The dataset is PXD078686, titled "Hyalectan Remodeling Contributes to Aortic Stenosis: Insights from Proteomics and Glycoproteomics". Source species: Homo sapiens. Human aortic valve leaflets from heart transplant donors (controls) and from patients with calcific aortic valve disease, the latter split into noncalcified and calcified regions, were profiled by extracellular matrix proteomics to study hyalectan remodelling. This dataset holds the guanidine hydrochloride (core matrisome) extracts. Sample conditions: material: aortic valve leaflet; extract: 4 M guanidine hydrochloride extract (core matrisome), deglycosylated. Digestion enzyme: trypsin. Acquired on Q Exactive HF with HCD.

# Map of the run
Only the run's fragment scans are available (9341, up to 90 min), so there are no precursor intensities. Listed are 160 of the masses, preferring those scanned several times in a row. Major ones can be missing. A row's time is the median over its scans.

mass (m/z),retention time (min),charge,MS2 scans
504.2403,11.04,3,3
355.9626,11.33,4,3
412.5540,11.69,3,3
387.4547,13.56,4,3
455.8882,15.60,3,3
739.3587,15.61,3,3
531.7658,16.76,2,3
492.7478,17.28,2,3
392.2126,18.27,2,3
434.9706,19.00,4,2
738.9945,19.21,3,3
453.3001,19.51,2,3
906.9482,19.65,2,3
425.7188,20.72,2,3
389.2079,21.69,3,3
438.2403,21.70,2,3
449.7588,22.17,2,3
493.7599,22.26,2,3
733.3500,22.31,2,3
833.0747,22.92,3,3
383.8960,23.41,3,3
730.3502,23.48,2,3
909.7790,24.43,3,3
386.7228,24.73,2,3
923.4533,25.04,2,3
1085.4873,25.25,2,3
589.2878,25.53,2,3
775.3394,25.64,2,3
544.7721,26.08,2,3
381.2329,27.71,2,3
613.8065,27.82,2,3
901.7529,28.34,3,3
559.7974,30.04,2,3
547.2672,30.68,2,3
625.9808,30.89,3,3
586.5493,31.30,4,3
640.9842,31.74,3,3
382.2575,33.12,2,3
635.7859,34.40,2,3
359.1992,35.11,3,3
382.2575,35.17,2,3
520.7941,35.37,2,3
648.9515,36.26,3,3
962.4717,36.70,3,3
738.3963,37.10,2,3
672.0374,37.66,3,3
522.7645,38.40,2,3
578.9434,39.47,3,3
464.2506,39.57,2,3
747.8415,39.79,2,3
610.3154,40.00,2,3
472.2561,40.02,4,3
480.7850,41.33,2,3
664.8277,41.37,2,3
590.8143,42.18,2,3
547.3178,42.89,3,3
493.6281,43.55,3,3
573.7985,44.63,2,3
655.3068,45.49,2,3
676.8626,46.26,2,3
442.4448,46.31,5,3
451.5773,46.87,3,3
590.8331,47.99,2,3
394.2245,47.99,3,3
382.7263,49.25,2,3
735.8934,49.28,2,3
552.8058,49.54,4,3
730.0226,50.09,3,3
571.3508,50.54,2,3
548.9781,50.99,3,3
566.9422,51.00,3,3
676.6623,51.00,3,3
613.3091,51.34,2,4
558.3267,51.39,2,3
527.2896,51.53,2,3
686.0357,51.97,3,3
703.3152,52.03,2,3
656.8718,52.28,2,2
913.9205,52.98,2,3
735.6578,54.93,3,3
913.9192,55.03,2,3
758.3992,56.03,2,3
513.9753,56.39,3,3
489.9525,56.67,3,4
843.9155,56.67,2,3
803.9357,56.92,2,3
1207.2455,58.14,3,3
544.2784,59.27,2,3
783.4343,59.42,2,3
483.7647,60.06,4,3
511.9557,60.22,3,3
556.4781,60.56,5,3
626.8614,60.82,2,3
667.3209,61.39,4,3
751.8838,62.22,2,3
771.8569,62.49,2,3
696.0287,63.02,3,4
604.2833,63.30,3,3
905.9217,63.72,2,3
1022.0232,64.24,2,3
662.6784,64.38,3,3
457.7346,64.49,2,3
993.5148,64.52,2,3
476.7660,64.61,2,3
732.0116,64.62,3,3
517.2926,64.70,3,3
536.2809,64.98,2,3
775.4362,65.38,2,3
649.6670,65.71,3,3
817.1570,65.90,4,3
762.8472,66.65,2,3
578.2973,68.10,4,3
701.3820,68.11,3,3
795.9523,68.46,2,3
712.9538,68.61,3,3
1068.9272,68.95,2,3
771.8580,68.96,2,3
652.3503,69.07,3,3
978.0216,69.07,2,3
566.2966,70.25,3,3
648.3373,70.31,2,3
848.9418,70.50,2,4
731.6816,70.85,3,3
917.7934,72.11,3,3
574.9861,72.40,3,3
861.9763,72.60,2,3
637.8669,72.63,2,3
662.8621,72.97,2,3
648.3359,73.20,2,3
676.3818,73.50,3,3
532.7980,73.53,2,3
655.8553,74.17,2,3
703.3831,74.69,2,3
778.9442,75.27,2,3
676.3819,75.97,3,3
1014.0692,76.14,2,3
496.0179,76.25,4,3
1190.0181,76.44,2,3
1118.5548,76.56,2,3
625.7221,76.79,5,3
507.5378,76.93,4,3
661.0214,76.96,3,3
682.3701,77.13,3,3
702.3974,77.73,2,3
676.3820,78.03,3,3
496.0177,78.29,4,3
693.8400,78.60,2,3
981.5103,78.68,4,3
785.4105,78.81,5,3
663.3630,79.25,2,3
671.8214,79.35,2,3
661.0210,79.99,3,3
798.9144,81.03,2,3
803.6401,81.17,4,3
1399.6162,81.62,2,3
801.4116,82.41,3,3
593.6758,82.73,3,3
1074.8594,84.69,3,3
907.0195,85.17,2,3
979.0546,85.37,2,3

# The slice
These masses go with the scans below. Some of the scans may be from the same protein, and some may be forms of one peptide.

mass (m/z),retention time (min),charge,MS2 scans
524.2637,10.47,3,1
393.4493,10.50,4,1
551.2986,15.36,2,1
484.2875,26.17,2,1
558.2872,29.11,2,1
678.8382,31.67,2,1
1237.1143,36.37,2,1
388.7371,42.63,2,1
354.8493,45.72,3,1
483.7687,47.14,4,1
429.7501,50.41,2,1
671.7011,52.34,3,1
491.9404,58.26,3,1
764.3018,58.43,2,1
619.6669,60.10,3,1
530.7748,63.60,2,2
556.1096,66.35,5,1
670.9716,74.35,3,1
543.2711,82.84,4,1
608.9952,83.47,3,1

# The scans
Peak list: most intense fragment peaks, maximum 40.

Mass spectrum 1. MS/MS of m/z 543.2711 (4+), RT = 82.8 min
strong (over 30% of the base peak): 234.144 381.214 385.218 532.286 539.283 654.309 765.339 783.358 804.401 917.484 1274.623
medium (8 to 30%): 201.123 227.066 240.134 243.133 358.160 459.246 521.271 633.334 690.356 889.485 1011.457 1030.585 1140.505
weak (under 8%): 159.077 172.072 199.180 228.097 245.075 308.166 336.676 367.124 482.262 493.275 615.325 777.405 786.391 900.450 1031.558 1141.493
Ions assigned: y2 +SK 234.14 | y3 +F 381.21 | y4 +T 482.26 | y5 +G 539.28 | y6 +D 654.31 | y7 +E 783.36 | y9 +DI 1011.46 | y10 +E 1140.51 | b3 +RLD 385.22 | b4 +F 532.29 | b5 +T 633.33 | b6 +G 690.36 | b7 +N 804.40 | b8 +L 917.48 | b8^2 459.25 | b11 +IED 1274.62 | y5-H2O 521.27 | y7-H2O 765.34 | b5-H2O 615.33 | b5-H2O^2 308.17 | b6-H2O^2 336.68 | b7-H2O 786.39 | b8-NH3 900.45 | a8 889.49 | int(TG) 159.08 | int(GN) 172.07 | int(ED-H2O) 227.07 | int(IE) 243.13 | int(ED) 245.08 | int(IED) 358.16
Leading candidate: RLDFTGNLIEDIEDGTFSK, firm, 99%
From: Mimecan (OGN, P20774)

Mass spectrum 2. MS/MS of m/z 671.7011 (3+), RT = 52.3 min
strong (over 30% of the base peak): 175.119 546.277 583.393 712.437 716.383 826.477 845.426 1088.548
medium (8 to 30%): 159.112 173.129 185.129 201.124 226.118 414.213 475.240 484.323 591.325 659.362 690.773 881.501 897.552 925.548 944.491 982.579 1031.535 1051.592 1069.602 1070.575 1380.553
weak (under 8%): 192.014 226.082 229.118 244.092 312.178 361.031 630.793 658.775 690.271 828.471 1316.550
Ions assigned: y1 +R 175.12 | y2 +H 312.18 | y3 +Y 475.24 | y4 +A 546.28 | y5 +L 659.36 | y6 +G 716.38 | y7 +E 845.43 | y8 +V 944.49 | y9 +S 1031.54 | y10 +G 1088.55 | b4 484.32 | b5 +V 583.39 | b6 +E 712.44 | b7 +N 826.48 | b8 +V 925.55 | b10 +GS 1069.60 | y7-H2O^2 414.21 | b10-H2O 1051.59 | a8 897.55 | int(LA) 185.13 | int(VE-CO) 201.12 | int(EN-H2O) 226.08 | int(VE) 229.12 | int(EN) 244.09
Leading candidate: RITIVENVGSVEGLAYHR, firm, 99%
From: Prolow-density lipoprotein receptor-related protein 1 (LRP1, Q07954)

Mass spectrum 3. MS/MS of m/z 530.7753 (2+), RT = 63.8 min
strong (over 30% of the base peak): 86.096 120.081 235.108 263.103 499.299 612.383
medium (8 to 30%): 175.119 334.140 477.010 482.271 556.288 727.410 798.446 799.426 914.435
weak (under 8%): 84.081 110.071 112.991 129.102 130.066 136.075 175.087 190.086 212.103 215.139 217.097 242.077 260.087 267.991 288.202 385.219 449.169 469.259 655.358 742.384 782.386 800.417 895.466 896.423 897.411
Ions assigned: y1 +R 175.12 | y2 +L 288.20 | y4 +PN 499.30 | y5 +I 612.38 | y6 +D 727.41 | y7 +A 798.45 | b2 +DF 263.10 | b3 +A 334.14 | b4 +D 449.17 | y3-NH3 385.22 | y4-NH3 482.27 | a2 235.11 | int(PN) 212.10 | immonium L/I 86.10 | immonium F 120.08
Leading candidate: DFADIPNLR, firm, 99%
From: Mimecan (OGN, P20774)

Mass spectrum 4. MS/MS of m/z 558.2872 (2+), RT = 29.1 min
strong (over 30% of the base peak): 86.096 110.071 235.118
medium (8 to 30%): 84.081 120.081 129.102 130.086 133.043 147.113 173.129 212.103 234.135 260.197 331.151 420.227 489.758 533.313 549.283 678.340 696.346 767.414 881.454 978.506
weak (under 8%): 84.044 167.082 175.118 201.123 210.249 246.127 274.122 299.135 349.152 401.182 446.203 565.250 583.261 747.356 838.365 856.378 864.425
Ions assigned: y1 +K 147.11 | y2 +L 260.20 | y3 +C[+57.0215] 420.23 | y4 +I 533.31 | y6 +SF 767.41 | y7 +N 881.45 | y8 +P 978.51 | y8^2 489.76 | b2 +HP 235.12 | b5 +NSF 583.26 | b6 +I 696.35 | b7 +C[+57.0215] 856.38 | y1-H2O 129.10 | y1-NH3 130.09 | y7-NH3 864.43 | b3-H2O 331.15 | b5-H2O 565.25 | b6-H2O 678.34 | b7-H2O 838.37 | precursor-H2O^2 549.28 | int(PN) 212.10 | int(IC[+57.0215]-CO) 246.13 | int(IC[+57.0215]) 274.12 | int(PNS) 299.14 | int(NSF) 349.15 | int(PNSF) 446.20 | immonium K-NH3 84.08 | immonium L/I 86.10 | immonium H 110.07 | immonium F 120.08 | immonium C(cam) 133.04
Leading candidate: HPNSFIC[+57.0215]LK, firm, 99%
From: Mimecan (OGN, P20774)

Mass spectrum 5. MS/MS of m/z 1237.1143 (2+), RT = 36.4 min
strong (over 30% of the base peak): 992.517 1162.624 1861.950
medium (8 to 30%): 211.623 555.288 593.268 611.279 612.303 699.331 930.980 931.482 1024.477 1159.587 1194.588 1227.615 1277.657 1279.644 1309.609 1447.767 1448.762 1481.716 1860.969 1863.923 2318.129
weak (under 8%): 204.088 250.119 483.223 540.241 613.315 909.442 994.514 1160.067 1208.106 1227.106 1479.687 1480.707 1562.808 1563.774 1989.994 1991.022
Ions assigned: no ion series assigned
Leading candidate: not identified

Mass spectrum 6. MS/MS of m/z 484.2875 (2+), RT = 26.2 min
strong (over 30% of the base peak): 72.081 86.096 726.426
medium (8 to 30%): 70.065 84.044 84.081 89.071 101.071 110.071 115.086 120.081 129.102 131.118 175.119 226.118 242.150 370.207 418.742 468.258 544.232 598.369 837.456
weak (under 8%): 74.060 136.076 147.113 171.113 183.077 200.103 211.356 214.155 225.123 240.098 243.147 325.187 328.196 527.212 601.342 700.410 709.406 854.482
Ions assigned: y1 +R 175.12 | y4^2 +PNV 243.15 | y5 +I 598.37 | y6 +Q 726.43 | y7 +Q 854.48 | b2 +IQ 242.15 | b3 +Q 370.21 | y4-NH3 468.26 | y7-NH3 837.46 | b2-NH3 225.12 | a2 214.16 | int(IPN) 325.19 | immonium P 70.07 | immonium V 72.08 | immonium Q-NH3 84.04 | immonium L/I 86.10 | immonium Q 101.07
Leading candidate: IQQIPNVR, firm, 99%
From: Plexin domain-containing protein 2 (PLXDC2, Q6UX71)

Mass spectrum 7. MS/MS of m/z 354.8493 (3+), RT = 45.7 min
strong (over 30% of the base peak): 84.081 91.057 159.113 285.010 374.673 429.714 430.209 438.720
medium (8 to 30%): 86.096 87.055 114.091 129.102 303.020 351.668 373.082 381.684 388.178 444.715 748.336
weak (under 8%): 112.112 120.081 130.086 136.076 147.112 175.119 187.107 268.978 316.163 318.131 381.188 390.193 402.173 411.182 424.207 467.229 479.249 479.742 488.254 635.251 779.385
Ions assigned: y1 +R 175.12 | y6 748.34 | y6^2 374.67 | y7^2 +K 438.72 | y8^2 +V 488.25 | b2 +SV 187.11 | b8^2 444.72 | y7-H2O^2 429.71 | y7-NH3^2 430.21 | y8-H2O^2 479.25 | y8-NH3^2 479.74 | a2 159.11 | immonium K-NH3 84.08 | immonium L/I 86.10 | immonium N 87.06
Leading candidate: SVKAC[+57.0215]IDNR, fair, 75%
From: 1,25-dihydroxyvitamin D(3) 24-hydroxylase, mitochondrial (CYP24A1, Q07973), if the peptide is right

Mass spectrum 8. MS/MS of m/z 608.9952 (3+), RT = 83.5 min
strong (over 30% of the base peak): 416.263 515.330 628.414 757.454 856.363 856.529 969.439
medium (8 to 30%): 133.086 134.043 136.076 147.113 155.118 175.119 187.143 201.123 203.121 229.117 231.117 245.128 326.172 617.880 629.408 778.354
Ions assigned: y1 +R 175.12 | y4 +AAV 416.26 | y5 +V 515.33 | y6 +L 628.41 | y7 +E 757.45 | y8 +V 856.53 | y12^2 617.88 | b2 +VM 231.12 | b8 856.36 | b9 +L 969.44 | a2 203.12 | int(VE-CO) 201.12 | int(VE) 229.12
Leading candidate: VMAC[+57.0215]EPPALVELVAAVR, firm, 99%
From: Soluble scavenger receptor cysteine-rich domain-containing protein SSC5D (SSC5D, A1L4H1)

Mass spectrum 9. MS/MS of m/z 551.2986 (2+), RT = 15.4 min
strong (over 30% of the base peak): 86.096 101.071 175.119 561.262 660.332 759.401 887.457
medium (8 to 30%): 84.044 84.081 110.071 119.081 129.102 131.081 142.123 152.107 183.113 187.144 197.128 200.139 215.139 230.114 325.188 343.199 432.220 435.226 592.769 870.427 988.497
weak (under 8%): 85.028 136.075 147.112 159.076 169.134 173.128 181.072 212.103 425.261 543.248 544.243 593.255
Ions assigned: y1 +R 175.12 | y3 +QE 432.22 | y4 +E 561.26 | y5 +V 660.33 | y6 +V 759.40 | y7 +Q 887.46 | y8 +T 988.50 | b2 +LT 215.14 | b3 +Q 343.20 | y4-H2O 543.25 | y4-NH3 544.24 | y7-NH3 870.43 | y7-H2O^2 435.23 | b2-H2O 197.13 | b3-H2O 325.19 | a2 187.14 | int(TQ-H2O) 212.10 | int(TQ) 230.11 | immonium E-H2O 84.04 | immonium L/I 86.10 | immonium Q 101.07
Leading candidate: LTQVVEQER, firm, 99%
From: Soluble scavenger receptor cysteine-rich domain-containing protein SSC5D (SSC5D, A1L4H1)

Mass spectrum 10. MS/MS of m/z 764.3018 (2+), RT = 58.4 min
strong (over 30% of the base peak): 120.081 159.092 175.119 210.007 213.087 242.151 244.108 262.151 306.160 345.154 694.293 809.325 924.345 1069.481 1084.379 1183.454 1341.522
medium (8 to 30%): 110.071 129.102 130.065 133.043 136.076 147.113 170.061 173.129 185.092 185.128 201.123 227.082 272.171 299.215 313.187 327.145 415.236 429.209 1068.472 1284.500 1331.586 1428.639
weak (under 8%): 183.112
Ions assigned: y1 +R 175.12 | y2 +M 306.16 | y5 +SWD 694.29 | y6 +D 809.33 | y7 +D 924.35 | y8 +C[+57.0215] 1084.38 | y9 +V 1183.45 | y10 +T 1284.50 | y11 +G 1341.52 | b2 +WG 244.11 | b3 +T 345.15 | b3-H2O 327.15 | int(TV-CO) 173.13 | int(TV-H2O) 183.11 | int(TV) 201.12 | immonium C(cam) 133.04 | immonium W 159.09
Leading candidate: WGTVC[+57.0215]DDSWDMR, firm, 99%
From: Soluble scavenger receptor cysteine-rich domain-containing protein SSC5D (SSC5D, A1L4H1)

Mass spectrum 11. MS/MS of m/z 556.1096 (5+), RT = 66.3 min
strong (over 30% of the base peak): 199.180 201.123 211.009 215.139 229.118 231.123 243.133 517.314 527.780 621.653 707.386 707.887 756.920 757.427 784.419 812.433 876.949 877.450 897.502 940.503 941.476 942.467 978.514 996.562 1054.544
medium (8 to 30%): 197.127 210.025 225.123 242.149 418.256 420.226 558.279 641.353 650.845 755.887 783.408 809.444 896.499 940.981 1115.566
Ions assigned: y3 +C[+57.0215]LK 420.23 | y8 978.51 | y9 +H 1115.57 | y9^2 558.28 | y11^2 +GK 650.85 | y12^2 +L 707.39 | y13^2 +V 756.92 | b2 +IE 243.13 | b5 +EIR 641.35 | b8 +LEG 940.50 | b9 +N 1054.54 | b9^2 527.78 | b2-H2O 225.12 | b18-H2O^2 996.56 | a2 215.14 | y12^2 M+1 707.89 | y13^2 M+1 757.43
Leading candidate: IEEIRLEGNPIVLGKHPNSFIC[+57.0215]LK, good, 90%
From: Mimecan (OGN, P20774)

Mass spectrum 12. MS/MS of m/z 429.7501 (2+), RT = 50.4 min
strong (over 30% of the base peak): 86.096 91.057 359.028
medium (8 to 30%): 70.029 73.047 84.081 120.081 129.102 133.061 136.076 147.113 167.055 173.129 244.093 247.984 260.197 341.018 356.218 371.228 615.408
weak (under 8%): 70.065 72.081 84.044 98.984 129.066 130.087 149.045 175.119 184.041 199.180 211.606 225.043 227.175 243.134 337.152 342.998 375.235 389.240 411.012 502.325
Ions assigned: y1 +K 147.11 | y2 +L 260.20 | y3 +E 389.24 | y4 +L 502.33 | y5 +I 615.41 | b2 +NE 244.09 | y1-H2O 129.10 | y1-NH3 130.09 | y3-H2O 371.23 | int(EIL) 356.22 | immonium E-H2O 84.04 | immonium K-NH3 84.08 | immonium L/I 86.10
Leading candidate: NEILELK, good, 95%
From: Nucleoprotein TPR (TPR, P12270) (or a close relative)

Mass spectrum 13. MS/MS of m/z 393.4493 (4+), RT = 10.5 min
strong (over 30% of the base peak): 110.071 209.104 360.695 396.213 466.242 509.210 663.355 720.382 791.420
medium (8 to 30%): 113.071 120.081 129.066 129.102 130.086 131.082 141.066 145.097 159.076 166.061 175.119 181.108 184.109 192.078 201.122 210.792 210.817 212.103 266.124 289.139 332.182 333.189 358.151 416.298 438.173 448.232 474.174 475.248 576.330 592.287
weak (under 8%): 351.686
Ions assigned: y3 +LRK 416.30 | y4 +C[+57.0215] 576.33 | y5 +S 663.36 | y5^2 332.18 | y6 +G 720.38 | y6^2 360.70 | y7 +A 791.42 | y7^2 396.21 | y9^2 +GT 475.25 | b2 +AH 209.10 | b3 +G 266.12 | b5 +QD 509.21 | y1-H2O 129.10 | y1-NH3 130.09 | y6-H2O^2 351.69 | y9-H2O^2 466.24 | a2 181.11 | int(AG) 129.07 | int(GT-CO) 131.08 | int(GT-H2O) 141.07 | int(GT) 159.08 | int(HGQD) 438.17 | immonium H 110.07
Leading candidate: AHGQDLGTAGSC[+57.0215]LRK, firm, 99%
From: Collagen alpha-1(IV) chain (COL4A1, P02462)

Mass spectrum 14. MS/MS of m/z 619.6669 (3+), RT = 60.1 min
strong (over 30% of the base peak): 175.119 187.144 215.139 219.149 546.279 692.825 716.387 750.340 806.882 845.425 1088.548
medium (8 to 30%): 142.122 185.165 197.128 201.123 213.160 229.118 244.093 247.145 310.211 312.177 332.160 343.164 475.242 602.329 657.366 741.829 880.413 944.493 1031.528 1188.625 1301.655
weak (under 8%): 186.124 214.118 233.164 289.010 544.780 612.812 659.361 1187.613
Relative to scan 2, this peptide measures about 156.10 Da lighter. Recurring here: scan 2's y3, y4, y5, y6, y7, y8, y9 and y10.
Ions assigned: y1 +R 175.12 | y2 +H 312.18 | y3 +Y 475.24 | y4 +A 546.28 | y5 +L 659.36 | y6 +G 716.39 | y7 +E 845.43 | y8 +V 944.49 | y9 +S 1031.53 | y10 +G 1088.55 | y10^2 544.78 | y11 +V 1187.61 | y12 +N 1301.66 | b2 +IT 215.14 | b2-H2O 197.13 | b3-H2O 310.21 | a2 187.14 | int(IV-CO) 185.17 | int(NV-CO) 186.12 | int(VE-CO) 201.12 | int(IV) 213.16 | int(NV) 214.12 | int(VE) 229.12 | int(EN) 244.09 | int(VEN) 343.16
Leading candidate: ITIVENVGSVEGLAYHR, firm, 99%
From: Prolow-density lipoprotein receptor-related protein 1 (LRP1, Q07954)

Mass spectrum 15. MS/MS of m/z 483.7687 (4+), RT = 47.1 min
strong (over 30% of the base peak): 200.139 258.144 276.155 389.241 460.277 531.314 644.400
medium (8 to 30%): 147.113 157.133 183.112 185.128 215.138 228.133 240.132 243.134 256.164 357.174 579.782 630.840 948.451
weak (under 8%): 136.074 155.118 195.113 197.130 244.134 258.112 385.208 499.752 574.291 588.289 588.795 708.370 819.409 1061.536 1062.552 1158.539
Ions assigned: y1 +K 147.11 | y2 +E 276.16 | y3 +L 389.24 | y4 +A 460.28 | y5 +A 531.31 | y6 +L 644.40 | b2 +NL 228.13 | b3 +E 357.17 | y2-H2O 258.14 | a2 200.14 | int(LA-CO) 157.13 | int(LA) 185.13 | int(LE-CO) 215.14 | int(LE) 243.13 | int(LAA) 256.16 | int(AALE) 385.21
Leading candidate: NLEKN[+0.9840]STKQEILAALEK picked at isotope +2, fair, 65% or NLEKNSTKQ[+0.9840]EILAALEK picked at isotope +2, speculative, 15%
From: Prosaposin (PSAP, P07602), if the peptide is right

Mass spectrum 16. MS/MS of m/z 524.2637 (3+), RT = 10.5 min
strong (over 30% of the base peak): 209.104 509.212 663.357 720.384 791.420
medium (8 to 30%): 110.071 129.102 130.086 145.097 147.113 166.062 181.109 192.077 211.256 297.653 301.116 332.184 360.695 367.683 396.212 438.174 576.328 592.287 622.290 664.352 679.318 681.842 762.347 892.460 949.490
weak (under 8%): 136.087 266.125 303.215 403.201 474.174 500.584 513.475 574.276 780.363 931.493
The same neutral mass as scan 13, at another charge and at about the same time. Shared peaks include scan 13's b5, y4, y5, y5^2, y6, y6^2, y7 and y7^2.
Ions assigned: y1 +K 147.11 | y2 +R 303.22 | y4 +C[+57.0215]L 576.33 | y5 +S 663.36 | y5^2 332.18 | y6 +G 720.38 | y6^2 360.70 | y7 +A 791.42 | y7^2 396.21 | y8 +T 892.46 | y9 +G 949.49 | y13^2 681.84 | y14^3 +H 500.58 | b2 +AH 209.10 | b3 +G 266.13 | b5 +QD 509.21 | b6 +L 622.29 | b7 +G 679.32 | b8 +T 780.36 | y1-H2O 129.10 | y1-NH3 130.09 | b8-H2O 762.35 | a2 181.11 | int(GQD) 301.12 | int(HGQD) 438.17 | immonium H 110.07
Leading candidate: AHGQDLGTAGSC[+57.0215]LRK, firm, 99%
From: Collagen alpha-1(IV) chain (COL4A1, P02462)

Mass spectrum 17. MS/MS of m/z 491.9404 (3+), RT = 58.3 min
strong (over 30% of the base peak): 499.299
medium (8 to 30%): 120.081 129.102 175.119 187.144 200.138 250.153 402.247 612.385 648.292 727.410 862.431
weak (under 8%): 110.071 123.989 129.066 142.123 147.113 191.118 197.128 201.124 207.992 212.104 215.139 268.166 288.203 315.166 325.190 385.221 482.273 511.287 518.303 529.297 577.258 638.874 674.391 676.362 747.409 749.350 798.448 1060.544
Against scan 3, this peptide measures about 413.26 Da heavier. The peaks in common include scan 3's y1, y2, y4, y5, y6 and y7. Moved by the same mass: that scan's b2 to 676.36 (b6 here), b3 to 747.41 (b7 here), b4 to 862.43 (b8 here).
Ions assigned: y1 +R 175.12 | y2 +L 288.20 | y3 +N 402.25 | y4 +P 499.30 | y4^2 250.15 | y5 +I 612.39 | y6 +D 727.41 | y7 +A 798.45 | y9 +DF 1060.54 | b2 +LT 215.14 | b5 +AKD 529.30 | b6 +F 676.36 | b7 +A 747.41 | b8 +D 862.43 | y3-NH3 385.22 | y4-NH3 482.27 | b2-H2O 197.13 | b3-H2O 268.17 | b5-H2O 511.29 | a2 187.14 | int(AK) 200.14 | int(PN) 212.10 | int(AKD) 315.17 | int(IPN) 325.19 | immonium F 120.08
Leading candidate: LTAKDFADIPNLR, firm, 99%
From: Mimecan (OGN, P20774)

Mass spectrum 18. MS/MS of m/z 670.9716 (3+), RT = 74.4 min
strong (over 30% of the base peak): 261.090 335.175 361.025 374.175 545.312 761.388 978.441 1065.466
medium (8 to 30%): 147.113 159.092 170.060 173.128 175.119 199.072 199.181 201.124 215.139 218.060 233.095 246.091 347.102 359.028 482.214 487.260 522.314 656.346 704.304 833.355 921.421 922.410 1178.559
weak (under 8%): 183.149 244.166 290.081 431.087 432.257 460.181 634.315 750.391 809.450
Ions assigned: y1 +K 147.11 | y3 +GM 335.18 | y5 +PL 545.31 | y7 +SE 761.39 | y8 +C[+57.0215] 921.42 | y9 +G 978.44 | y10 +S 1065.47 | y11 +L 1178.56 | b2 +ME 261.09 | b3 +L 374.18 | b4 +L 487.26 | b6 +GC[+57.0215] 704.30 | b7 +E 833.36 | y6-H2O 656.35 | a2 233.10 | int(LS-CO) 173.13 | int(LS) 201.12 | int(GC[+57.0215]) 218.06 | int(C[+57.0215]E) 290.08 | int(GC[+57.0215]E) 347.10
Leading candidate: MELLGC[+57.0215]ELSGC[+57.0215]SEPLGMK, firm, 99%
From: EGF-like repeat and discoidin I-like domain-containing protein 3 (EDIL3, O43854)

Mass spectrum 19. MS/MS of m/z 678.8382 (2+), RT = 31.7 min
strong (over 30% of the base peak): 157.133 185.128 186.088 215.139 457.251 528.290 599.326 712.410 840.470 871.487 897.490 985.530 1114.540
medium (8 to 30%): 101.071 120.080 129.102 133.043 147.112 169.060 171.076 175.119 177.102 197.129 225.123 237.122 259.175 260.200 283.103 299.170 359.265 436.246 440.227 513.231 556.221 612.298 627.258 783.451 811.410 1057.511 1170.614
Ions assigned: y1 +R 175.12 | y5 457.25 | y6 +A 528.29 | y7 +A 599.33 | y8 +L 712.41 | y9 +A 783.45 | y10 +G 840.47 | y11 +G 897.49 | y12 +C[+57.0215] 1057.51 | y13 +G 1114.54 | y5-NH3 440.23 | b2-H2O 225.12 | b6-H2O 556.22 | b7-H2O 627.26 | a2 215.14 | int(AL-CO) 157.13 | int(AL) 185.13 | int(GGA) 186.09 | int(GGAL) 299.17 | immonium C(cam) 133.04
Leading candidate: ELGC[+57.0215]GGALAAPGGAR, firm, 99%
From: Soluble scavenger receptor cysteine-rich domain-containing protein SSC5D (SSC5D, A1L4H1)

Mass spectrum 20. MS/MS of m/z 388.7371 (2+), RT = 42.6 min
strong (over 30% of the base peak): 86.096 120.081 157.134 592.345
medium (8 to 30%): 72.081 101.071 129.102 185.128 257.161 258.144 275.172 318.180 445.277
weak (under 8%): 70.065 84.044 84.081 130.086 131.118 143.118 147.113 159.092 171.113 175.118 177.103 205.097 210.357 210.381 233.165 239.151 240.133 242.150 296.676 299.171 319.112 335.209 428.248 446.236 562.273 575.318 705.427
Ions assigned: y1 +K 147.11 | y2 +Q 275.17 | y4 +GL 445.28 | y5 +F 592.35 | y5^2 296.68 | y6 +L 705.43 | b2 +AL 185.13 | y1-H2O 129.10 | y1-NH3 130.09 | y2-H2O 257.16 | y2-NH3 258.14 | y4-NH3 428.25 | y5-NH3 575.32 | a2 157.13 | int(GL-CO) 143.12 | int(GL) 171.11 | int(FG-CO) 177.10 | int(FG) 205.10 | int(LQ) 242.15 | int(GLQ) 299.17 | int(LFG) 318.18 | int(FGLQ) 446.24 | immonium Q-NH3 84.04 | immonium K-NH3 84.08 | immonium L/I 86.10 | immonium Q 101.07 | immonium F 120.08
Leading candidate: ALFGLQK, firm, 99%
From: EGF-like repeat and discoidin I-like domain-containing protein 3 (EDIL3, O43854)

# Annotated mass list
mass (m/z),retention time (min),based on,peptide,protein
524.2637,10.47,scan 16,AHGQDLGTAGSC[+57.0215]LRK,COL4A1
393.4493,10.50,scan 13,AHGQDLGTAGSC[+57.0215]LRK,COL4A1
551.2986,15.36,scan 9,LTQVVEQER,SSC5D
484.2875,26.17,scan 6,IQQIPNVR,PLXDC2
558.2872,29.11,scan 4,HPNSFIC[+57.0215]LK,OGN
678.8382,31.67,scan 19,ELGC[+57.0215]GGALAAPGGAR,SSC5D
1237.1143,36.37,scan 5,unlabelled,-
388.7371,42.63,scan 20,ALFGLQK,EDIL3
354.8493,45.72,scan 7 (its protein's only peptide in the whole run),SVKAC[+57.0215]IDNR (uncertain),"CYP24A1, if the peptide is right (rests on one peptide)"
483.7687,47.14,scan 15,NLEKN[+0.9840]STKQEILAALEK picked at isotope +2 (uncertain),"PSAP, if the peptide is right"
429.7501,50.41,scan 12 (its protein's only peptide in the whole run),NEILELK,TPR (or a close relative) (rests on one peptide)
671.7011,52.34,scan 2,RITIVENVGSVEGLAYHR,LRP1
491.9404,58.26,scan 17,LTAKDFADIPNLR,OGN
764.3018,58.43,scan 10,WGTVC[+57.0215]DDSWDMR,SSC5D
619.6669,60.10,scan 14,ITIVENVGSVEGLAYHR,LRP1
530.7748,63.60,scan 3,DFADIPNLR,OGN
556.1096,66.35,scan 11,IEEIRLEGNPIVLGKHPNSFIC[+57.0215]LK,OGN
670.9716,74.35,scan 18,MELLGC[+57.0215]ELSGC[+57.0215]SEPLGMK,EDIL3
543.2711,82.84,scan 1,RLDFTGNLIEDIEDGTFSK,OGN
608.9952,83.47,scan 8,VMAC[+57.0215]EPPALVELVAAVR,SSC5D

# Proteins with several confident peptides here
- Scans 1, 3, 4, 11 and 17: 5 peptides of Mimecan (OGN, P20774). These scans cover residues 134-165 and 267-290 of its 298 residues.
- Scans 2 and 14: 2 peptides of Prolow-density lipoprotein receptor-related protein 1 (LRP1, Q07954). These scans cover residues 2275-2292 of its 4544 residues.
- Scans 8, 9, 10 and 19: 4 peptides of Soluble scavenger receptor cysteine-rich domain-containing protein SSC5D (SSC5D, A1L4H1). These scans cover residues 238-252, 488-499, 1482-1498 and 1507-1515 of its 1573 residues.
- Scans 18 and 20: 2 peptides of EGF-like repeat and discoidin I-like domain-containing protein 3 (EDIL3, O43854). These scans cover residues 182-188 and 309-326 of its 480 residues.